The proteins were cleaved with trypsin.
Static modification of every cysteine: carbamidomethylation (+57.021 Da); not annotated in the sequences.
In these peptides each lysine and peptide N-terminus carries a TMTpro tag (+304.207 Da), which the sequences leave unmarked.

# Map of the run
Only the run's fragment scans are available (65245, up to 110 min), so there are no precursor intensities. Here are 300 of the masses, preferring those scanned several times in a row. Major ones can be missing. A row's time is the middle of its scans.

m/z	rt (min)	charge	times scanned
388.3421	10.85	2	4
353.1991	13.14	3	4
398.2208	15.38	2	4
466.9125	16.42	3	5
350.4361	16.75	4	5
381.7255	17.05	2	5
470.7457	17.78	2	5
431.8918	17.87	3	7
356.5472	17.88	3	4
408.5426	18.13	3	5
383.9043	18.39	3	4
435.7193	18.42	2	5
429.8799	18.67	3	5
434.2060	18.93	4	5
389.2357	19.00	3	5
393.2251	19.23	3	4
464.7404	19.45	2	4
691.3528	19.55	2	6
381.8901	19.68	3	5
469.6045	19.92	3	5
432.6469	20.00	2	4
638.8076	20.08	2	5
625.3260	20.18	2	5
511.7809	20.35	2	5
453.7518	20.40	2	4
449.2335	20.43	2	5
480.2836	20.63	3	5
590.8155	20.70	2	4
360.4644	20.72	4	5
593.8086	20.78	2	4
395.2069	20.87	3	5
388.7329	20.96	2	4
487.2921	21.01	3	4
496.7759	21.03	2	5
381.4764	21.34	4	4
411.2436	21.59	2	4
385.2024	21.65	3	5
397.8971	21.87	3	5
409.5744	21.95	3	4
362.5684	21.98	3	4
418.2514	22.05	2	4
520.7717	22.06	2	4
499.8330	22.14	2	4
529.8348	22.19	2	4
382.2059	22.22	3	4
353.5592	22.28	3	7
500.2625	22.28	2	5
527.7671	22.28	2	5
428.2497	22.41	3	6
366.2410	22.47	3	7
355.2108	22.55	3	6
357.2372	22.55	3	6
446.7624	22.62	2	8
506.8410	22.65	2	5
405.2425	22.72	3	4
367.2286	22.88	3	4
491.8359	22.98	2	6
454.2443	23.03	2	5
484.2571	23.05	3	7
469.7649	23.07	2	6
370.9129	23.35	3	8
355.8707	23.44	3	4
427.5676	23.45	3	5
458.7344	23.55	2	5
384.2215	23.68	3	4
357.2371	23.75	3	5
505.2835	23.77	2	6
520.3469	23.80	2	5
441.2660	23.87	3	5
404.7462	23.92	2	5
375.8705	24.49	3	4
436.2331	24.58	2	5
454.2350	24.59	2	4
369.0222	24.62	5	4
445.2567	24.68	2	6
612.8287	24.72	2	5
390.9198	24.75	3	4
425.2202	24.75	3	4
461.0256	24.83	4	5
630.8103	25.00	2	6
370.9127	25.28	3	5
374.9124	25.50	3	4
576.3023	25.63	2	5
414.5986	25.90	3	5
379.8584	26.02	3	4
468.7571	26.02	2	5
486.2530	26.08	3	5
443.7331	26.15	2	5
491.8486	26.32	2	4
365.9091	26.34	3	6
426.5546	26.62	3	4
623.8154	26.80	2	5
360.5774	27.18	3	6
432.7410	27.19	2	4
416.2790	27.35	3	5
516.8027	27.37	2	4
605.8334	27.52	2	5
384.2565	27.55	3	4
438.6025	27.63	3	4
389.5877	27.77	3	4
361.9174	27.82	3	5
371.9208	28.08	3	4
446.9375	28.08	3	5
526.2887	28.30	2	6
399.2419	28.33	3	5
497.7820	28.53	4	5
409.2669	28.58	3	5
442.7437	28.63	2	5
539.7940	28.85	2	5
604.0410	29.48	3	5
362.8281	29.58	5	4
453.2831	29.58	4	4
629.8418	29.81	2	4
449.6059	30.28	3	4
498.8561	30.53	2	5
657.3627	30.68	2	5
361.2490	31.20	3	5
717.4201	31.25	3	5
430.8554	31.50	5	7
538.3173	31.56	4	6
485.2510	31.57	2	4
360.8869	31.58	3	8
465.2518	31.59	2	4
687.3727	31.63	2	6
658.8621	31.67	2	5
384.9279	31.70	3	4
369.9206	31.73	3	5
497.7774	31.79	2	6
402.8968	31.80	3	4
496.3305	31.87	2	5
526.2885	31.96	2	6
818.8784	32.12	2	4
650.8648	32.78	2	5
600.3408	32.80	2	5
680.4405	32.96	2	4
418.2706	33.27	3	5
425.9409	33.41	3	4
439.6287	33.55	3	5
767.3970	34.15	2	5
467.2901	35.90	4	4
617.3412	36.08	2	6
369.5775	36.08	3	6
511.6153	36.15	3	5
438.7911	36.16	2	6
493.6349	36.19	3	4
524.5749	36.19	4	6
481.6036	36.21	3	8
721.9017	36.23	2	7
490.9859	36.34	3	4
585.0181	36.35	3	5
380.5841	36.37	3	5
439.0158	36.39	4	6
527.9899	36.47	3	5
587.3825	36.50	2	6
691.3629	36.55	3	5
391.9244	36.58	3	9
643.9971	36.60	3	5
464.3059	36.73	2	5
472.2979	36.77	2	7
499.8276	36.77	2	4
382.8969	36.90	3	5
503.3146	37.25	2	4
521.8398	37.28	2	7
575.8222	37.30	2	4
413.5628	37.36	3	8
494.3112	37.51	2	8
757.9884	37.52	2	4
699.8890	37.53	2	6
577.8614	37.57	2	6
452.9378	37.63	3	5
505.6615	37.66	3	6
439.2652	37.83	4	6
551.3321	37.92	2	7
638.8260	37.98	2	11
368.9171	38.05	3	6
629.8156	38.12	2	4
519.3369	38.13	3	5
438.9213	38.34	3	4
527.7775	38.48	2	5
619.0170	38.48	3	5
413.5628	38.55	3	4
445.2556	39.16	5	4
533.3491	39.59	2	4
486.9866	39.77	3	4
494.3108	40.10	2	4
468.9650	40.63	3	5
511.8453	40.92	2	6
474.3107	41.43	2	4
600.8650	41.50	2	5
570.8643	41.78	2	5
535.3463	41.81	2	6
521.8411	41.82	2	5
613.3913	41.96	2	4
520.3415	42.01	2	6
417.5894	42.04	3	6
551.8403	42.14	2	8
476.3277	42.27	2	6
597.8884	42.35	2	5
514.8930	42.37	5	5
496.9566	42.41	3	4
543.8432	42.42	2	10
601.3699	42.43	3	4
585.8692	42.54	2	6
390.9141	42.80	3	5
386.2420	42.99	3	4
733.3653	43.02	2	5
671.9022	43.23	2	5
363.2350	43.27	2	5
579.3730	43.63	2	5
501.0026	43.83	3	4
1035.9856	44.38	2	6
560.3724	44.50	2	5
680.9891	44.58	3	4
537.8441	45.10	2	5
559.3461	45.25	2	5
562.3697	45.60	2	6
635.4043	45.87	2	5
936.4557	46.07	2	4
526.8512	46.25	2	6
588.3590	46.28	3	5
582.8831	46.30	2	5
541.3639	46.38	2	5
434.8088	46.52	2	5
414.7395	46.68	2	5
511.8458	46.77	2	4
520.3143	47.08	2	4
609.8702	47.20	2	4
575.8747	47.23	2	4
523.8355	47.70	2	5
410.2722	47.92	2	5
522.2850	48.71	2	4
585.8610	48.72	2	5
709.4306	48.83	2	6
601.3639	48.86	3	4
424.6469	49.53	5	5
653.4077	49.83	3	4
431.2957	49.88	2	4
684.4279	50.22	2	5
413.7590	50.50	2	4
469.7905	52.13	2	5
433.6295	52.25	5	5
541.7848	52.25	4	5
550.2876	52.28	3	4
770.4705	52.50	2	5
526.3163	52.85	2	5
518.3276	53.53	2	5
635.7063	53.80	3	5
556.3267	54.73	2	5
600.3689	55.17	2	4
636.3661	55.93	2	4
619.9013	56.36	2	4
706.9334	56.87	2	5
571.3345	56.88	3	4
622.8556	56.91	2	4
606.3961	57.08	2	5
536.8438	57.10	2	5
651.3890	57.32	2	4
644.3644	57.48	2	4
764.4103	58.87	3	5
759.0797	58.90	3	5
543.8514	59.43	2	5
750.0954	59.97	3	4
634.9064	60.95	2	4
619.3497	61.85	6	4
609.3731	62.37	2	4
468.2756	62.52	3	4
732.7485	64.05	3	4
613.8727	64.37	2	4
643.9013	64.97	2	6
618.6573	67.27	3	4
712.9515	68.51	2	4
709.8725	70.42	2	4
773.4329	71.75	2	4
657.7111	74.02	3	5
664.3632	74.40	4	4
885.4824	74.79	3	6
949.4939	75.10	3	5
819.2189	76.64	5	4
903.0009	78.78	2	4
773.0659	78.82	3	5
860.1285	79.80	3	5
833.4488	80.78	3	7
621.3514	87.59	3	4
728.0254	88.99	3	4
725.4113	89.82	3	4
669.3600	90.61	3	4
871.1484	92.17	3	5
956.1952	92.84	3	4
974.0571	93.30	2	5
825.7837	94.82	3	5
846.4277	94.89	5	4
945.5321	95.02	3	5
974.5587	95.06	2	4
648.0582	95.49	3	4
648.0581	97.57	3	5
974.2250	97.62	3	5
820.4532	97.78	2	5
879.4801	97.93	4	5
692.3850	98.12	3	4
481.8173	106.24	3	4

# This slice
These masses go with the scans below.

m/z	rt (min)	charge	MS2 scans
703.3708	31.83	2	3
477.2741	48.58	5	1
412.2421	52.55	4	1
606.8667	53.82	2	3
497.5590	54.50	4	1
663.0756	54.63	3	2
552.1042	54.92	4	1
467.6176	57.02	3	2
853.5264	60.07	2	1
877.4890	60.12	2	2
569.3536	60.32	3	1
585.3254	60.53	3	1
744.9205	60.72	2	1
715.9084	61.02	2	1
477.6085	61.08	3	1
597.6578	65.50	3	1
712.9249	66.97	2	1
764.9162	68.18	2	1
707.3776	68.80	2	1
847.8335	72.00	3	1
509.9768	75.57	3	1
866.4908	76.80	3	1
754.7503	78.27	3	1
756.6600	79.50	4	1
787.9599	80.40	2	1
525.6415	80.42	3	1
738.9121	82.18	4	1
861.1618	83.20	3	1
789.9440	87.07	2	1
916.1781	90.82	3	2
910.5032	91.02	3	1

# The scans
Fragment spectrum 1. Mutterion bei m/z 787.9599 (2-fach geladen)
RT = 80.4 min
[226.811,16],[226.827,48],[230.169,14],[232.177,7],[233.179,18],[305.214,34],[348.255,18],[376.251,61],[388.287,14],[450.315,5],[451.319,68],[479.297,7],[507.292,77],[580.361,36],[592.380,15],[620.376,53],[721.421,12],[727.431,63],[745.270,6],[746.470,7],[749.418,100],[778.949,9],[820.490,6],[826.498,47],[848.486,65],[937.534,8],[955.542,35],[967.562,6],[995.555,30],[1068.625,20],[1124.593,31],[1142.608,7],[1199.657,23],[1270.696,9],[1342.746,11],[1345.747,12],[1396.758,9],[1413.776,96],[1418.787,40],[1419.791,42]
Suggested sequence: AMIEVFEK (prob. 99%)
Ions assigned:
* 451.319 = y1
* 580.361 = y2
* 727.431 = y3
* 826.498 = y4
* 955.542 = y5
* 1068.625 = y6
* 1199.657 = y7
* 376.251 = b1
* 507.292 = b2
* 620.376 = b3
* 749.418 = b4
* 848.486 = b5
* 995.555 = b6
* 1124.593 = b7
* 937.534 = y5-18
* 348.255 = a1
* 479.297 = a2
* 592.380 = a3
* 721.421 = a4
* 820.490 = a5
* 967.562 = a6
* 778.949 = precursor-18^2
* 305.214 = cleaved tag

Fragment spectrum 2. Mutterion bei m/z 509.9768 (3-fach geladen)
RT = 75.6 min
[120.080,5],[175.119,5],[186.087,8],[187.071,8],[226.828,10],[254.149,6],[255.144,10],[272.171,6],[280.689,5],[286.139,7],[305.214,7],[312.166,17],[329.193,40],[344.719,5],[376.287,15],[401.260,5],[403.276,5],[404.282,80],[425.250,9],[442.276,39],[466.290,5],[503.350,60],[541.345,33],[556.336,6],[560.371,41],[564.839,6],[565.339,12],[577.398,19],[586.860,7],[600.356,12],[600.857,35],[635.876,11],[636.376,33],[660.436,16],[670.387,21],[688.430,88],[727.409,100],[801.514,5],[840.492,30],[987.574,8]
Suggested sequence: RINLEM(+15.99)K (prob. 50%); or none of these (prob. 50%)
Ions assigned:
* 688.430 = b3
* 344.719 = b3^2
* 801.514 = b4
* 401.260 = b4^2
* 660.436 = a3

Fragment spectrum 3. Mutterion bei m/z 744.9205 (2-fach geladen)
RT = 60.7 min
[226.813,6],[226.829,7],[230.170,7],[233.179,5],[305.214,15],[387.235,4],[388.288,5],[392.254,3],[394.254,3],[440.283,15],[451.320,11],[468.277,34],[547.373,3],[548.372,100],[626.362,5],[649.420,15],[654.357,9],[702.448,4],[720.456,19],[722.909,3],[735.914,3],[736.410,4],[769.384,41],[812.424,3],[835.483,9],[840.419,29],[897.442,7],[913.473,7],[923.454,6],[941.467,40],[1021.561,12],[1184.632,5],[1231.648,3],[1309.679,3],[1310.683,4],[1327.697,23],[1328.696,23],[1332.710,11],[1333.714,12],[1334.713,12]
Suggested sequence: YWDATPK (prob. 99%)
Ions assigned:
* 451.320 = y1
* 548.372 = y2
* 649.420 = y3
* 720.456 = y4
* 835.483 = y5
* 1021.561 = y6
* 468.277 = b1
* 654.357 = b2
* 769.384 = b3
* 840.419 = b4
* 941.467 = b5
* 702.448 = y4-18
* 923.454 = b5-18
* 440.283 = a1
* 626.362 = a2
* 812.424 = a4
* 913.473 = a5
* 735.914 = precursor-18^2
* 736.410 = precursor-17^2
* 305.214 = cleaved tag

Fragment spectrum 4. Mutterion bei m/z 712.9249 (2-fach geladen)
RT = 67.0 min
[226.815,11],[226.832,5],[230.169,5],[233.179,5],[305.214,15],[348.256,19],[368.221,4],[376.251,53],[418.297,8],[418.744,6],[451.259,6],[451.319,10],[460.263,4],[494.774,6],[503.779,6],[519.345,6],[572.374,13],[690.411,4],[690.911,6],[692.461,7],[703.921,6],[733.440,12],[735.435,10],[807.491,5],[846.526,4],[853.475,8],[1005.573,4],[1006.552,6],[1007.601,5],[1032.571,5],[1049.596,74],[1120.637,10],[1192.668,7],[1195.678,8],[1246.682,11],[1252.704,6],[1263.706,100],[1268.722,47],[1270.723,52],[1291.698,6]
Suggested sequence: APVYTTSLLR (prob. 90%)
Ions assigned:
* 690.411 = y6
* 853.475 = y7
* 1049.596 = y9
* 376.251 = b1
* 572.374 = b3
* 735.435 = b4
* 1032.571 = y9-17
* 1006.552 = b7-18
* 348.256 = a1
* 703.921 = precursor-18^2
* 305.214 = cleaved tag
Likely co-fragmented peptide: LTVDLQK [z=2] - y1 451.319, b2 519.345, y3 692.461, b4 733.440, y4 807.491, b5 846.526, y6 1007.601

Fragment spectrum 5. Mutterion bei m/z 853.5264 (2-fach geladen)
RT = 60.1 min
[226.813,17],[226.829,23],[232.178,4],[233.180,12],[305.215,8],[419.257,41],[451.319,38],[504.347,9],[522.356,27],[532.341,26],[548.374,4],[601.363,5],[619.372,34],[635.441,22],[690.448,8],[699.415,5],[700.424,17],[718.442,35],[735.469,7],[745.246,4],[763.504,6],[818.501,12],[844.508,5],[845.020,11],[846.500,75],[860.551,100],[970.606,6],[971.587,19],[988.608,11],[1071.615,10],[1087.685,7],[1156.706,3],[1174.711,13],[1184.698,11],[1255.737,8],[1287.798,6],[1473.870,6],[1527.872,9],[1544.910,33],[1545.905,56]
Suggested sequence: NISVQPQLAK (prob. 99%)
Ions assigned:
* 451.319 = y1
* 522.356 = y2
* 635.441 = y3
* 763.504 = y4
* 860.551 = y5
* 988.608 = y6
* 1087.685 = y7
* 1174.711 = y8
* 1287.798 = y9
* 419.257 = b1
* 532.341 = b2
* 619.372 = b3
* 718.442 = b4
* 846.500 = b5
* 1071.615 = b7
* 1184.698 = b8
* 1255.737 = b9
* 971.587 = y6-17
* 1156.706 = y8-18
* 601.363 = b3-18
* 700.424 = b4-18
* 504.347 = a2
* 690.448 = a4
* 818.501 = a5
* 845.020 = precursor-17^2
* 305.215 = cleaved tag

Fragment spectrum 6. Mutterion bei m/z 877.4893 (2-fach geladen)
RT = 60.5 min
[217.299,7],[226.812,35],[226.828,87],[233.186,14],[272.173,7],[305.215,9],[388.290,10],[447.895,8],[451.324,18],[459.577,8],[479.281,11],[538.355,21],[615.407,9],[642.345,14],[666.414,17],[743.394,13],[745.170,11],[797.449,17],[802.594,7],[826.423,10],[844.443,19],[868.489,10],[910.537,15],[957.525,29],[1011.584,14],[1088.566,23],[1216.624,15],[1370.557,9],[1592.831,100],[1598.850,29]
Suggested sequence: SSYTTLMQSK (prob. 99%)
Ions assigned:
* 451.324 = y1
* 538.355 = y2
* 666.414 = y3
* 797.449 = y4
* 910.537 = y5
* 1011.584 = y6
* 479.281 = b2
* 642.345 = b3
* 743.394 = b4
* 844.443 = b5
* 957.525 = b6
* 1088.566 = b7
* 1216.624 = b8
* 826.423 = b5-18
* 868.489 = precursor-18^2
* 305.215 = cleaved tag

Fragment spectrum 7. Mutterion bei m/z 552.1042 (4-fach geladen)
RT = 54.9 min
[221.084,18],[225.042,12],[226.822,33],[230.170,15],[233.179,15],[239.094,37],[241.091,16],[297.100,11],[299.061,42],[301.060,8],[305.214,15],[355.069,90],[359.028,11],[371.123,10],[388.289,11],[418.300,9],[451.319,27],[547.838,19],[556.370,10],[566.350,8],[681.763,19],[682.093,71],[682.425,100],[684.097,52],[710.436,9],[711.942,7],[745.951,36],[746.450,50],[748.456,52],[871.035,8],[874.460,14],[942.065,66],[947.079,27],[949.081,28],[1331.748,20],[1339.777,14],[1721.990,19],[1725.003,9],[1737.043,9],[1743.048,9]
Suggested sequence: LKEDIKDK (prob. 90%)
Ions assigned:
* 451.319 = y1
* 566.350 = y2
* 556.370 = y4^2
* 418.300 = b1
* 547.838 = b4^2
* 305.214 = cleaved tag

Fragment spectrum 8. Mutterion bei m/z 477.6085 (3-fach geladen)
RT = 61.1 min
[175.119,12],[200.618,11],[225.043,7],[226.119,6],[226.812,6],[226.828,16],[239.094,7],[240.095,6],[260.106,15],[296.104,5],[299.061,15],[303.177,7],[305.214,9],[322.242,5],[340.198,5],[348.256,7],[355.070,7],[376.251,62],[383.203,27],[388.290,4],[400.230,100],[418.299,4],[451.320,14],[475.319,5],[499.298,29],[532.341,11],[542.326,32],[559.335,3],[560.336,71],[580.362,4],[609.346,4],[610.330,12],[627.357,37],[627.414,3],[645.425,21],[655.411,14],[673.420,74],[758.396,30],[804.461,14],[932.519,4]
Suggested sequence: APSIMQVPGAR (prob. 99%)
Ions assigned:
* 175.119 = y1
* 303.177 = y3
* 400.230 = y4
* 200.618 = y4^2
* 499.298 = y5
* 627.357 = y6
* 758.396 = y7
* 376.251 = b1
* 560.336 = b3
* 673.420 = b4
* 804.461 = b5
* 932.519 = b6
* 383.203 = y4-17
* 610.330 = y6-17
* 542.326 = b3-18
* 655.411 = b4-18
* 348.256 = a1
* 532.341 = a3
* 645.425 = a4
* 226.119 = internal-PGA
* 260.106 = internal-MQ
* 305.214 = cleaved tag

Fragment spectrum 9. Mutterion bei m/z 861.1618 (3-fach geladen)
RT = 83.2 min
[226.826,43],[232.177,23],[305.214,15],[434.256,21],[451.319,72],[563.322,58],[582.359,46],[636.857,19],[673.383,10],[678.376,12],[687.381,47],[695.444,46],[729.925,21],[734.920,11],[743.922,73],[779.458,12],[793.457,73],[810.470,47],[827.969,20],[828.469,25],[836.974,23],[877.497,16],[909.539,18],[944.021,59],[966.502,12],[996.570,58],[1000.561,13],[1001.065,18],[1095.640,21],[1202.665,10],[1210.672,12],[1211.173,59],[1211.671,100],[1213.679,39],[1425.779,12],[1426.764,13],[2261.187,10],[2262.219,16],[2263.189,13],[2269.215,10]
Suggested sequence: ESGKDFTLVSVDLMK (prob. 99%)
Ions assigned:
* 451.319 = y1
* 582.359 = y2
* 695.444 = y3
* 810.470 = y4
* 909.539 = y5
* 996.570 = y6
* 1095.640 = y7
* 434.256 = b1
* 563.322 = b5^2
* 636.857 = b6^2
* 687.381 = b7^2
* 743.922 = b8^2
* 793.457 = b9^2
* 836.974 = b10^2
* 944.021 = b12^2
* 1000.561 = b13^2
* 678.376 = b7-18^2
* 734.920 = b8-18^2
* 827.969 = b10-18^2
* 877.497 = b11-18^2
* 305.214 = cleaved tag
* 828.469 = b10-18^2 13C
* 1001.065 = b13^2 13C

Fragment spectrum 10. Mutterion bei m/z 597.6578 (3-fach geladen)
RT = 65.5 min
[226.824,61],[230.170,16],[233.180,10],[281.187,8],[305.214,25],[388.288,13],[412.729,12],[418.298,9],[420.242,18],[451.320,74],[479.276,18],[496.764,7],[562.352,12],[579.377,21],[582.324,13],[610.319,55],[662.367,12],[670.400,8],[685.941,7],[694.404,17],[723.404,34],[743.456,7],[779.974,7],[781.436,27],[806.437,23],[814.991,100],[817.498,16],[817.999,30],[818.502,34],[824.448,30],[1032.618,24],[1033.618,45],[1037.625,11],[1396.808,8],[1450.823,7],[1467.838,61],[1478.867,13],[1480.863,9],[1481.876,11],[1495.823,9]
Suggested sequence: SSMITWSDQK (prob. 99%)
Ions assigned:
* 451.320 = y1
* 579.377 = y2
* 694.404 = y3
* 781.436 = y4
* 479.276 = b2
* 610.319 = b3
* 723.404 = b4
* 824.448 = b5
* 562.352 = y2-17
* 806.437 = b5-18
* 582.324 = a3
* 305.214 = cleaved tag

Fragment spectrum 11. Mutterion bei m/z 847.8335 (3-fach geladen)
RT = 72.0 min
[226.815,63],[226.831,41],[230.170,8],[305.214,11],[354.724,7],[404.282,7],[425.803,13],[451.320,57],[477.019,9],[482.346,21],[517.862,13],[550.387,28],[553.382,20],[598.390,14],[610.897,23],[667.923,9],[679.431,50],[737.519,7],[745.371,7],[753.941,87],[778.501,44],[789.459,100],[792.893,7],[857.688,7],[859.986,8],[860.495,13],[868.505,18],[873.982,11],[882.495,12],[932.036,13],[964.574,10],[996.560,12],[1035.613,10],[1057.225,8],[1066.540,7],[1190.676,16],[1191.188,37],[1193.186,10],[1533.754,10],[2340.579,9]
Suggested sequence: KIIAADNGDAWVEVK (prob. 99%)
Ions assigned:
* 451.320 = y1
* 550.387 = y2
* 679.431 = y3
* 778.501 = y4
* 964.574 = y5
* 1035.613 = y6
* 737.519 = b1
* 425.803 = b2^2
* 482.346 = b3^2
* 517.862 = b4^2
* 553.382 = b5^2
* 610.897 = b6^2
* 667.923 = b7^2
* 753.941 = b9^2
* 789.459 = b10^2
* 882.495 = b11^2
* 932.036 = b12^2
* 996.560 = b13^2
* 873.982 = b11-17^2
* 305.214 = cleaved tag

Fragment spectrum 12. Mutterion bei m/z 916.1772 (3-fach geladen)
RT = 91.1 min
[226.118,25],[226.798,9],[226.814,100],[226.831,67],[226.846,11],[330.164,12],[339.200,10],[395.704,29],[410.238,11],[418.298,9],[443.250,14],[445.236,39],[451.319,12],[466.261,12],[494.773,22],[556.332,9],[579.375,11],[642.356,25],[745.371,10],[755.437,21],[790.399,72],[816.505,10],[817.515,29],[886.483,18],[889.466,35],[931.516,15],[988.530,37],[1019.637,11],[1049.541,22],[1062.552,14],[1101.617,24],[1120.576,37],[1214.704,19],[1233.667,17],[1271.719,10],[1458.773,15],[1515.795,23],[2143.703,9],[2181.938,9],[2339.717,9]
Suggested sequence: GQNADVVLLGP(+15.99)QIAYMLPEIQR at M+1 (prob. 90%)
Ions assigned:
* 642.356 = y5
* 755.437 = y6
* 886.483 = y7
* 1049.541 = y8
* 1120.576 = y9
* 1233.667 = y10
* 790.399 = b5
* 889.466 = b6
* 988.530 = b7
* 1101.617 = b8
* 1214.704 = b9
* 1271.719 = b10

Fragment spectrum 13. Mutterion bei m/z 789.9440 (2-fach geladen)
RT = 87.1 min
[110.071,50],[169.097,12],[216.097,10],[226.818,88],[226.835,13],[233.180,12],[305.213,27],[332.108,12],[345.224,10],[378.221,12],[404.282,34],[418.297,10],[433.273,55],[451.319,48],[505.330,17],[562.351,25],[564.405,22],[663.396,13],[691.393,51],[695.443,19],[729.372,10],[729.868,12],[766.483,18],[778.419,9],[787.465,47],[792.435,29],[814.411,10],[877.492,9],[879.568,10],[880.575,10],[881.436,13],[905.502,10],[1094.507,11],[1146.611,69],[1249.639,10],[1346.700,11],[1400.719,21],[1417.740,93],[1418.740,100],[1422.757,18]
Suggested sequence: QPFDLLSEIGR (prob. 90%)
Ions assigned:
* 345.224 = y3
* 787.465 = y7
* 1146.611 = y10
* 433.273 = b1
* 905.502 = b5
* 305.213 = cleaved tag
Likely co-fragmented peptide: VTGETNTDDLSPAPDAWSRPDIPLHALAMLK [z=5] - y1 451.319, b2 505.330, b3 562.351, y2 564.405, b4 691.393, y3 695.443, y4 766.483, b5 792.435, y5 879.568

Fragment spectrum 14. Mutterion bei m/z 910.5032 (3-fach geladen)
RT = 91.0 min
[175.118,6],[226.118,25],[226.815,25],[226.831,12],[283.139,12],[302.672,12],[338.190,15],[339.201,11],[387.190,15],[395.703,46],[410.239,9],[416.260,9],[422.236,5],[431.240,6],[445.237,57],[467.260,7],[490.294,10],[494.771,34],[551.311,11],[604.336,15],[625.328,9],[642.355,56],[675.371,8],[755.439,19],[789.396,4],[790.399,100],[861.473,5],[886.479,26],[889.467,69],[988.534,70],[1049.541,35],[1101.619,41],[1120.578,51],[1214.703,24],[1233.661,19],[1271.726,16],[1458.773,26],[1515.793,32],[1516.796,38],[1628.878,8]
Suggested sequence: GQNADVVLLGPQIAYMLPEIQR (prob. 99%)
Ions assigned:
* 175.118 = y1
* 416.260 = y3
* 642.355 = y5
* 755.439 = y6
* 886.479 = y7
* 1049.541 = y8
* 1120.578 = y9
* 1233.661 = y10
* 1458.773 = y12
* 1515.793 = y13
* 1628.878 = y14
* 490.294 = b2
* 604.336 = b3
* 675.371 = b4
* 790.399 = b5
* 889.467 = b6
* 988.534 = b7
* 1101.619 = b8
* 1214.703 = b9
* 1271.726 = b10
* 625.328 = y5-17
* 861.473 = a6
* 226.118 = internal-PQ
* 283.139 = internal-GPQ
* 339.201 = internal-PQI
* 410.239 = internal-PQIA
* 1516.796 = y13 13C

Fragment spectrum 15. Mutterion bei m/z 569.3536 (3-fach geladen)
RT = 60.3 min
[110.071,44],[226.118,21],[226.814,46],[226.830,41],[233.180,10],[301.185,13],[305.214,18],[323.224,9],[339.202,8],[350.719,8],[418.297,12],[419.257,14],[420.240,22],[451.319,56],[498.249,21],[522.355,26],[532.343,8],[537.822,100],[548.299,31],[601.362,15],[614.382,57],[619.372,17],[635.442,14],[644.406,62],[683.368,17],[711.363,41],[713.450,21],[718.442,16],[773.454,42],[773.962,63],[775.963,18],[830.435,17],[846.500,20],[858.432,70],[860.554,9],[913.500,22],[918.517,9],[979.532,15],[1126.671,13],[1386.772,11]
The same neutral mass as scan 5, at another charge and at about the same time. The peaks in common include that scan's b2, b3, b4, b5, y1, y2, y3 and y5.
Suggested sequence: NISVQPQLAK (prob. 99%)
Ions assigned:
* 451.319 = y1
* 522.355 = y2
* 635.442 = y3
* 860.554 = y5
* 644.406 = y9^2
* 419.257 = b1
* 532.343 = b2
* 619.372 = b3
* 718.442 = b4
* 846.500 = b5
* 601.362 = b3-18
* 339.202 = internal-PQL
* 305.214 = cleaved tag

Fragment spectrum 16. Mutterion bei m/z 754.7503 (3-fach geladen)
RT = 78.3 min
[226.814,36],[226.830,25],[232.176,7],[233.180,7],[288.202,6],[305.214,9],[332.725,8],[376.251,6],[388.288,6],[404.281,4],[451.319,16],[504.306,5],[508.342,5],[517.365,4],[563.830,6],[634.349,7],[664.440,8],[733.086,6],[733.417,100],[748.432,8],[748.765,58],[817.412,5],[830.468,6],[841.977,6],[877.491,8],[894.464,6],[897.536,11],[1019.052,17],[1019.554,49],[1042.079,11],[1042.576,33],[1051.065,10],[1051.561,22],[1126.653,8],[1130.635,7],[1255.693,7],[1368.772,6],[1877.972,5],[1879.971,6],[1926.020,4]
Suggested sequence: GM(+15.99)ASGAVIESFLDKGR (prob. 90%)
Ions assigned:
* 664.440 = y3
* 332.725 = y3^2
* 1126.653 = y7
* 563.830 = y7^2
* 1255.693 = y8
* 1368.772 = y9
* 841.977 = y13^2
* 877.491 = y14^2
* 894.464 = b7
* 830.468 = b7-64
* 733.417 = precursor-64^3
* 305.214 = cleaved tag

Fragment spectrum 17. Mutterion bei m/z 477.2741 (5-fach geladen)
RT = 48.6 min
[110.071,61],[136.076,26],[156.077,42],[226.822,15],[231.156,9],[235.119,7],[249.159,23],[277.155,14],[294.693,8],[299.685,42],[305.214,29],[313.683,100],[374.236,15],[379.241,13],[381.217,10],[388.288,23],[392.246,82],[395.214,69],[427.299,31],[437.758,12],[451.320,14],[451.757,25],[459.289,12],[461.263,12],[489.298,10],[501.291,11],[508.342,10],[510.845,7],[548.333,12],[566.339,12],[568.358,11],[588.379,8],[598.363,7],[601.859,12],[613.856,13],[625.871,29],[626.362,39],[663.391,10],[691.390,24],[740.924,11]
Suggested sequence: SPHYIVMN(+0.98)DKKH (prob. 99%)
Ions assigned:
* 156.077 = y1
* 588.379 = y2
* 294.693 = y2^2
* 510.845 = y3^2
* 568.358 = y4^2
* 379.241 = y4^3
* 625.871 = y5^2
* 691.390 = y6^2
* 461.263 = y6^3
* 740.924 = y7^2
* 392.246 = b1
* 489.298 = b2
* 626.362 = b3
* 313.683 = b3^2
* 395.214 = b4^2
* 451.757 = b5^2
* 501.291 = b6^2
* 598.363 = a3
* 235.119 = internal-PH
* 249.159 = internal-YI-28
* 277.155 = internal-YI
* 548.333 = internal-DK
* 110.071 = imm. H
* 136.076 = imm. Y
* 305.214 = cleaved tag

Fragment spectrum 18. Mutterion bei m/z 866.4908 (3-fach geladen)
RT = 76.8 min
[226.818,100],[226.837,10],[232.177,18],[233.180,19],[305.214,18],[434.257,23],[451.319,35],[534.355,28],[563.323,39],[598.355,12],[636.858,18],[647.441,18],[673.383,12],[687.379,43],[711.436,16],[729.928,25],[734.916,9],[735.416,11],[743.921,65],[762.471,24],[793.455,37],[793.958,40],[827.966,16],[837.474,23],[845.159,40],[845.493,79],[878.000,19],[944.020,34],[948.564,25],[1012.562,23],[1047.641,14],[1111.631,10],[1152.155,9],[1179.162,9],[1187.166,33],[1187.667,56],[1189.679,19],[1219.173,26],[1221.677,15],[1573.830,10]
Compared with scan 9, this peptide measures about 15.99 Da heavier. The peaks in common include that scan's b1, b5^2, b6^2, b7^2, b8^2, b9^2, b12^2 and y1. Shifted by that mass: scan 9's y2 to 598.355, y3 to 711.436, y6 to 1012.562, y7 to 1111.631.
Suggested sequence: ESGKDFTLVSVDLM(+15.99)K (prob. 99%)
Ions assigned:
* 451.319 = y1
* 598.355 = y2
* 711.436 = y3
* 1012.562 = y6
* 1111.631 = y7
* 434.257 = b1
* 563.323 = b5^2
* 636.858 = b6^2
* 687.379 = b7^2
* 743.921 = b8^2
* 793.455 = b9^2
* 944.020 = b12^2
* 534.355 = y2-64
* 647.441 = y3-64
* 762.471 = y4-64
* 948.564 = y6-64
* 1047.641 = y7-64
* 734.916 = b8-18^2
* 735.416 = b8-17^2
* 827.966 = b10-18^2
* 878.000 = b11-17^2
* 845.159 = precursor-64^3
* 305.214 = cleaved tag
* 793.958 = b9^2 13C
* 845.493 = precursor-64^3 13C

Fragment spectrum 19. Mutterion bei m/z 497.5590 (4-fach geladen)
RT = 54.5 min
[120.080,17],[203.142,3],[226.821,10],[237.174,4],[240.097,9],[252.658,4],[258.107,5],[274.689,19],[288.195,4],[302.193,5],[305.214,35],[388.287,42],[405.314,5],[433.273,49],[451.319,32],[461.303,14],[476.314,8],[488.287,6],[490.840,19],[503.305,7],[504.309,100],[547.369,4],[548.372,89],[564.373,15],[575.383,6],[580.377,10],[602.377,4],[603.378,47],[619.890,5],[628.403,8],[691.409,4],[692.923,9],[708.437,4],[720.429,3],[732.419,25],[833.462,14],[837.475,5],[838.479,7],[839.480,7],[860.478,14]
Suggested sequence: QAVEQFKPK (prob. 99%)
Ions assigned:
* 451.319 = y1
* 548.372 = y2
* 274.689 = y2^2
* 490.840 = y3^2
* 564.373 = y4^2
* 628.403 = y5^2
* 692.923 = y6^2
* 433.273 = b1
* 504.309 = b2
* 603.378 = b3
* 732.419 = b4
* 860.478 = b5
* 720.429 = b7^2
* 619.890 = y5-17^2
* 476.314 = a2
* 575.383 = a3
* 240.097 = internal-EQ-18
* 258.107 = internal-EQ
* 580.377 = internal-FK
* 708.437 = internal-QFK
* 837.475 = internal-EQFK
* 120.080 = imm. F
* 305.214 = cleaved tag

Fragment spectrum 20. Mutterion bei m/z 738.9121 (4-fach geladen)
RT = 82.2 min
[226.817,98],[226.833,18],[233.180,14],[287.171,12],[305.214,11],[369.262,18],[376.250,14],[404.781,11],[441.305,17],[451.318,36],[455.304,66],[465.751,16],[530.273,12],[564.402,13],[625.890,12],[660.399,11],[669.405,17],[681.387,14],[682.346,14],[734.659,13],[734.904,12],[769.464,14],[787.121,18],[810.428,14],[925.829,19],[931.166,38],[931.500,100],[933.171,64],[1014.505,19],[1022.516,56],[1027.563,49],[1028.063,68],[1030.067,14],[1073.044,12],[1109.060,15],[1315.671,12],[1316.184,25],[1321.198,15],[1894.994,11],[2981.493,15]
Suggested sequence: KATPPFSLSLNEELEELRDR (prob. 90%)
Ions assigned:
* 465.751 = y7^2
* 530.273 = y8^2
* 1022.516 = y17^2
* 1073.044 = y18^2
* 369.262 = b1^2
* 404.781 = b2^2
* 455.304 = b3^2
* 625.890 = b6^2
* 669.405 = b7^2
* 769.464 = b9^2
* 660.399 = b7-18^2
* 734.659 = precursor-17^4
* 305.214 = cleaved tag
* 734.904 = precursor-17^4 13C

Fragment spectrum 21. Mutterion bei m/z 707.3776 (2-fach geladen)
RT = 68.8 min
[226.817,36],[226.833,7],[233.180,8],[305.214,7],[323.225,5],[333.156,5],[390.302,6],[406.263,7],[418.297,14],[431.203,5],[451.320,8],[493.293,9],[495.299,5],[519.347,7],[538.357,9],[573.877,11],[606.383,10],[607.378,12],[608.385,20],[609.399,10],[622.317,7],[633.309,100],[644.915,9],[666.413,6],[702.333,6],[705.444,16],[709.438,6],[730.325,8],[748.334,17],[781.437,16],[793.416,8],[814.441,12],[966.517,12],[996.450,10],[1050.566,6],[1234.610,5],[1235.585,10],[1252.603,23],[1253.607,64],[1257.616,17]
Suggested sequence: LTFN(+0.98)GQWSR (prob. 98%)
Ions assigned:
* 633.309 = y5
* 748.334 = y6
* 996.450 = y8
* 418.297 = b1
* 519.347 = b2
* 666.413 = b3
* 781.437 = b4
* 966.517 = b6
* 431.203 = y3-17
* 730.325 = y6-18
* 390.302 = a1
* 305.214 = cleaved tag

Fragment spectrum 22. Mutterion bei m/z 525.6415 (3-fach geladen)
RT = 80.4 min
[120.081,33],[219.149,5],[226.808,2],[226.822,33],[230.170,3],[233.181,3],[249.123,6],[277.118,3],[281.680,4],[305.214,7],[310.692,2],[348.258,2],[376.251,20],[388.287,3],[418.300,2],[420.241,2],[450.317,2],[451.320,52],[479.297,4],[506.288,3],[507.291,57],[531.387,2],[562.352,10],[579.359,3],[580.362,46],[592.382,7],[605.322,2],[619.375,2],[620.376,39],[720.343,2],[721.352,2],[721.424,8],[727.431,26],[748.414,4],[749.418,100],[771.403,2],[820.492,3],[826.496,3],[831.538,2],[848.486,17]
Same neutral mass as scan 1, at another charge and at about the same time. Recurring here: scan 1's b2, b3, b4, b5, y1, y2, y3 and y4.
Suggested sequence: AMIEVFEK (prob. 99%)
Ions assigned:
* 451.320 = y1
* 580.362 = y2
* 727.431 = y3
* 826.496 = y4
* 376.251 = b1
* 507.291 = b2
* 620.376 = b3
* 749.418 = b4
* 848.486 = b5
* 562.352 = y2-18
* 281.680 = y2-18^2
* 348.258 = a1
* 479.297 = a2
* 592.382 = a3
* 721.424 = a4
* 820.492 = a5
* 249.123 = internal-FE-28
* 277.118 = internal-FE
* 120.081 = imm. F
* 305.214 = cleaved tag

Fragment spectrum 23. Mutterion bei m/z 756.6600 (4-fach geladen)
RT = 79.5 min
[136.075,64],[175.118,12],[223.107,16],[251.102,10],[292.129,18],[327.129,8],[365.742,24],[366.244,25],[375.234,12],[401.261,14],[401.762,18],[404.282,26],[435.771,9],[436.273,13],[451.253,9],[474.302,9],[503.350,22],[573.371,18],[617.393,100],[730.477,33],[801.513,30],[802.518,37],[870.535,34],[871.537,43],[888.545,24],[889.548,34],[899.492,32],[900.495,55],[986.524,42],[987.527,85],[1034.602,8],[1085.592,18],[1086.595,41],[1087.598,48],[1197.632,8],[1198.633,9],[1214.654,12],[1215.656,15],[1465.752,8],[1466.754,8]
Suggested sequence: AIM(+15.99)VN(+0.98)GRVVNIASYQVSPNDVVSIR at M+1 (prob. 60%); or AIM(+15.99)VNGRVVN(+0.98)IASYQVSPNDVVSIR at M+1 (prob. 15%); or AIM(+15.99)VNGRVVNIASYQ(+0.98)VSPNDVVSIR at M+1 (prob. 5%); or none of these (prob. 20%)
Ions assigned (best match):
* 175.118 = y1
* 375.234 = y3
* 474.302 = y4
* 573.371 = y5
* 899.492 = y8
* 986.524 = y9
* 1085.592 = y10
* 136.075 = imm. Y
* 900.495 = y8 13C
* 987.527 = y9 13C
* 1086.595 = y10 13C
* 1087.598 = y10 13C2

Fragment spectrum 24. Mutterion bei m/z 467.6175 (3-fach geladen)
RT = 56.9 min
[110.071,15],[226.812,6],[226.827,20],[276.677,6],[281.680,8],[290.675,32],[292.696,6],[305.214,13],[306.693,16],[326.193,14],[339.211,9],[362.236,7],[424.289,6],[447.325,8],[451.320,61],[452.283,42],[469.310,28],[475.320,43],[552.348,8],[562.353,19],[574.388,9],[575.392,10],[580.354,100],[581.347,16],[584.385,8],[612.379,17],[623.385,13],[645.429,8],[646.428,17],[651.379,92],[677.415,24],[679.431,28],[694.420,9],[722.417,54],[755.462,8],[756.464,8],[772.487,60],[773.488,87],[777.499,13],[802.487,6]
Suggested sequence: FQAAVEK (prob. 98%)
Ions assigned:
* 451.320 = y1
* 679.431 = y3
* 452.283 = b1
* 651.379 = b3
* 722.417 = b4
* 562.353 = y2-18
* 281.680 = y2-18^2
* 424.289 = a1
* 552.348 = a2
* 623.385 = a3
* 694.420 = a4
* 305.214 = cleaved tag

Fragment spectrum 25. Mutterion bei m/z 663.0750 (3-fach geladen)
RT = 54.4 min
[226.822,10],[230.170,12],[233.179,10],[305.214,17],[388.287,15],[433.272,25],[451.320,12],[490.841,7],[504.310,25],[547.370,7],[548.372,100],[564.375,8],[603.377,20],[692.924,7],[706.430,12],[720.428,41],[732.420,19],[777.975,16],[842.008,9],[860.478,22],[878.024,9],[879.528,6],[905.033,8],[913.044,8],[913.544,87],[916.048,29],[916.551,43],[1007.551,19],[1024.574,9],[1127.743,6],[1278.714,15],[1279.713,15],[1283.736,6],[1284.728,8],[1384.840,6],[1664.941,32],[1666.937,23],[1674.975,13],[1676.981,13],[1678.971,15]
The same neutral mass as scan 19, in a different charge state and at about the same time. Shared peaks include scan 19's b4, b5, b7^2, y1, y2, y3^2, y4^2 and y6^2.
Suggested sequence: QAVEQFKPK (prob. 99%)
Ions assigned:
* 451.320 = y1
* 548.372 = y2
* 490.841 = y3^2
* 1127.743 = y4
* 564.375 = y4^2
* 1384.840 = y6
* 692.924 = y6^2
* 777.975 = y8^2
* 433.272 = b1
* 504.310 = b2
* 603.377 = b3
* 732.420 = b4
* 860.478 = b5
* 1007.551 = b6
* 720.428 = b7^2
* 305.214 = cleaved tag

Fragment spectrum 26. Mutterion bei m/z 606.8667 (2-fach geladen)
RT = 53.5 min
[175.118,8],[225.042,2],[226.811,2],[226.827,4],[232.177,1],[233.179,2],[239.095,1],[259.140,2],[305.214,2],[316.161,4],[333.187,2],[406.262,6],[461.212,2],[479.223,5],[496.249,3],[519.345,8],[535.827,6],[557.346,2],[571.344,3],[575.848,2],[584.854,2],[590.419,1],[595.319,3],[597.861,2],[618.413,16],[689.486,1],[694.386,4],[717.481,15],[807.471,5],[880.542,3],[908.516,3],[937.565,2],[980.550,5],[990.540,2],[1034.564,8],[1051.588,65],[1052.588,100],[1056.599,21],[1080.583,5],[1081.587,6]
Suggested sequence: TIVVYGTR (prob. 99%)
Ions assigned:
* 175.118 = y1
* 333.187 = y3
* 496.249 = y4
* 595.319 = y5
* 694.386 = y6
* 807.471 = y7
* 406.262 = b1
* 519.345 = b2
* 618.413 = b3
* 717.481 = b4
* 880.542 = b5
* 937.565 = b6
* 259.140 = y2-17
* 316.161 = y3-17
* 479.223 = y4-17
* 590.419 = a3
* 689.486 = a4
* 597.861 = precursor-18^2
* 305.214 = cleaved tag

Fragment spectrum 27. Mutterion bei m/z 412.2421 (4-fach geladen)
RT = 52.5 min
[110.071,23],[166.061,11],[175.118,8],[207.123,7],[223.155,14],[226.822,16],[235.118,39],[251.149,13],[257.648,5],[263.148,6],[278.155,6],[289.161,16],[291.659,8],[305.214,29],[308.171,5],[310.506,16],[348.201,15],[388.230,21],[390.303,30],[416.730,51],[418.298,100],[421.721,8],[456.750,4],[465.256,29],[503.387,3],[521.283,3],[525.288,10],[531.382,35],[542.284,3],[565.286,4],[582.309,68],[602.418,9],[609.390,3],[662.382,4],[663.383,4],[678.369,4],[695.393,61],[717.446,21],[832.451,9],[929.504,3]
Suggested sequence: LLADPHLGHVNR (prob. 99%)
Ions assigned:
* 175.118 = y1
* 289.161 = y2
* 388.230 = y3
* 525.288 = y4
* 263.148 = y4^2
* 582.309 = y5
* 291.659 = y5^2
* 695.393 = y6
* 348.201 = y6^2
* 832.451 = y7
* 416.730 = y7^2
* 278.155 = y7^3
* 929.504 = y8
* 465.256 = y8^2
* 310.506 = y8^3
* 418.298 = b1
* 531.382 = b2
* 602.418 = b3
* 717.446 = b4
* 565.286 = y5-17
* 678.369 = y6-17
* 390.303 = a1
* 503.387 = a2
* 207.123 = internal-PH-28
* 223.155 = internal-HL-28
* 235.118 = internal-PH
* 251.149 = internal-HL
* 308.171 = internal-HLG
* 542.284 = internal-PHLGH
* 110.071 = imm. H
* 305.214 = cleaved tag

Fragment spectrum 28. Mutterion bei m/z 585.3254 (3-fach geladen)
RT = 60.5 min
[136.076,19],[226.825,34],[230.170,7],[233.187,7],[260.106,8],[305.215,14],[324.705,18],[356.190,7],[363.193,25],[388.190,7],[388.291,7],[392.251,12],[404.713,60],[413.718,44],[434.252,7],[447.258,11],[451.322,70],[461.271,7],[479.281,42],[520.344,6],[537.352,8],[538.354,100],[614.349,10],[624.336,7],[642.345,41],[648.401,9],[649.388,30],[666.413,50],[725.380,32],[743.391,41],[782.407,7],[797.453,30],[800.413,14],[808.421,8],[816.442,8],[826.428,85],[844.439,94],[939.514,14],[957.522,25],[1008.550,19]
Same neutral mass as scan 6, in a different charge state and at about the same time. Shared peaks include scan 6's b3, b4, b5, b6, y1, y2, y3 and y4.
Suggested sequence: SSYTTLMQSK (prob. 99%)
Ions assigned:
* 451.322 = y1
* 538.354 = y2
* 666.413 = y3
* 797.453 = y4
* 392.251 = b1
* 479.281 = b2
* 642.345 = b3
* 743.391 = b4
* 844.439 = b5
* 957.522 = b6
* 520.344 = y2-18
* 648.401 = y3-18
* 649.388 = y3-17
* 324.705 = y3-18^2
* 447.258 = y5-17^2
* 461.271 = b2-18
* 624.336 = b3-18
* 725.380 = b4-18
* 826.428 = b5-18
* 939.514 = b6-18
* 614.349 = a3
* 816.442 = a5
* 260.106 = internal-MQ
* 136.076 = imm. Y
* 305.215 = cleaved tag

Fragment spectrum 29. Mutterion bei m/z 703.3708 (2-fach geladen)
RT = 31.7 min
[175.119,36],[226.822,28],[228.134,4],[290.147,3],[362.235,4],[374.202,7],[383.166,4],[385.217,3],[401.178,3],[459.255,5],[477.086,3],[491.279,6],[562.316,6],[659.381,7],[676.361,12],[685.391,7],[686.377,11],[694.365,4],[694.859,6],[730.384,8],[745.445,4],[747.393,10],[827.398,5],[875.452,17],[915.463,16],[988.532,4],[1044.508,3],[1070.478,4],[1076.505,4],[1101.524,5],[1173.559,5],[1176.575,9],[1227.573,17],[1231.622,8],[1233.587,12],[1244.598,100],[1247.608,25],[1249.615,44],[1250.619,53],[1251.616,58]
Suggested sequence: GEANAQLQDR (prob. 99%)
Ions assigned:
* 175.119 = y1
* 290.147 = y2
* 730.384 = y6
* 915.463 = y8
* 1044.508 = y9
* 362.235 = b1
* 491.279 = b2
* 562.316 = b3
* 676.361 = b4
* 747.393 = b5
* 875.452 = b6
* 988.532 = b7
* 1231.622 = b9
* 401.178 = y3-17
* 827.398 = y7-17
* 694.365 = precursor-18^2
* 694.859 = precursor-17^2

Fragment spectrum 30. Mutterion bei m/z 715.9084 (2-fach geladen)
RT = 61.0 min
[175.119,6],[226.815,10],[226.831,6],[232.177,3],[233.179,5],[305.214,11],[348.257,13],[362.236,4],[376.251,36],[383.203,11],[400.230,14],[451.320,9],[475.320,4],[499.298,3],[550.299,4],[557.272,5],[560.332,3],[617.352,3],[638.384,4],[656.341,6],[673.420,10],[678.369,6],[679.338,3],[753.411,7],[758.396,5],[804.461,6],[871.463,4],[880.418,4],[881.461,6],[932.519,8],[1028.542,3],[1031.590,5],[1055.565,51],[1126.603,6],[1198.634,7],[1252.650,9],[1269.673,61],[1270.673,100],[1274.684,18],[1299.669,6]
The same neutral mass as scan 8, in a different charge state and at about the same time. Shared peaks include that scan's b3, b4, b5, b6, y1, y4, y5 and y7.
Suggested sequence: APSIMQVPGAR (prob. 99%)
Ions assigned:
* 175.119 = y1
* 400.230 = y4
* 499.298 = y5
* 758.396 = y7
* 1055.565 = y10
* 376.251 = b1
* 560.332 = b3
* 673.420 = b4
* 804.461 = b5
* 932.519 = b6
* 1031.590 = b7
* 383.203 = y4-17
* 348.257 = a1
* 557.272 = internal-PSIMQ
* 656.341 = internal-PSIMQV
* 305.214 = cleaved tag

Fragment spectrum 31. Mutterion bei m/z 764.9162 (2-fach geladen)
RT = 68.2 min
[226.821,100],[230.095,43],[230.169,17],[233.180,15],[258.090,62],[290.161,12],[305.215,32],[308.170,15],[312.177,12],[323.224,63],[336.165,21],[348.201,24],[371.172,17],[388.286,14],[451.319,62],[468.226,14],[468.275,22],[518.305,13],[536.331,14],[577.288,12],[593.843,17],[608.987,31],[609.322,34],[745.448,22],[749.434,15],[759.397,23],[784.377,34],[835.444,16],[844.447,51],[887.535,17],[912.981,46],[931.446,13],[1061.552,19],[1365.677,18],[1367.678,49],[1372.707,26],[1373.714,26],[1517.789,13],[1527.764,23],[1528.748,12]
Suggested sequence: YGSGN(+0.98)FFK (prob. 95%)
Ions assigned:
* 451.319 = y1
* 745.448 = y3
* 1061.552 = y7
* 468.275 = b1
* 784.377 = b5
* 931.446 = b6
* 305.215 = cleaved tag

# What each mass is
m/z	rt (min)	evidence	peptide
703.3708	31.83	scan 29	GEANAQLQDR
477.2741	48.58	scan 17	SPHYIVMN(+0.98)DKKH
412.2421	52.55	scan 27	LLADPHLGHVNR
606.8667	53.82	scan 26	TIVVYGTR
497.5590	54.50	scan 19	QAVEQFKPK
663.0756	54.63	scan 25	QAVEQFKPK
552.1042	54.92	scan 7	LKEDIKDK
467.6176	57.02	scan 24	FQAAVEK
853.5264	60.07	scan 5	NISVQPQLAK
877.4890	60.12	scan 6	SSYTTLMQSK
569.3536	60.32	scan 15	NISVQPQLAK
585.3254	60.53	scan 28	SSYTTLMQSK
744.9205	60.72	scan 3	YWDATPK
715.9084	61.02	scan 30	APSIMQVPGAR
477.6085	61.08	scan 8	APSIMQVPGAR
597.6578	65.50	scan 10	SSMITWSDQK
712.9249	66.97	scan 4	APVYTTSLLR
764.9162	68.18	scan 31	YGSGN(+0.98)FFK
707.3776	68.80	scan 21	LTFN(+0.98)GQWSR
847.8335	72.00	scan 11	KIIAADNGDAWVEVK
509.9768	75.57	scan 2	RINLEM(+15.99)K (uncertain)
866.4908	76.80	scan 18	ESGKDFTLVSVDLM(+15.99)K
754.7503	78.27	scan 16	GM(+15.99)ASGAVIESFLDKGR
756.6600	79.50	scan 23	AIM(+15.99)VN(+0.98)GRVVNIASYQVSPNDVVSIR at M+1 (uncertain)
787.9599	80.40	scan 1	AMIEVFEK
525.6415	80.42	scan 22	AMIEVFEK
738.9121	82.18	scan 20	KATPPFSLSLNEELEELRDR
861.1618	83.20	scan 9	ESGKDFTLVSVDLMK
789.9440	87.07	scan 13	QPFDLLSEIGR
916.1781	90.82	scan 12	GQNADVVLLGP(+15.99)QIAYMLPEIQR at M+1
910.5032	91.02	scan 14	GQNADVVLLGPQIAYMLPEIQR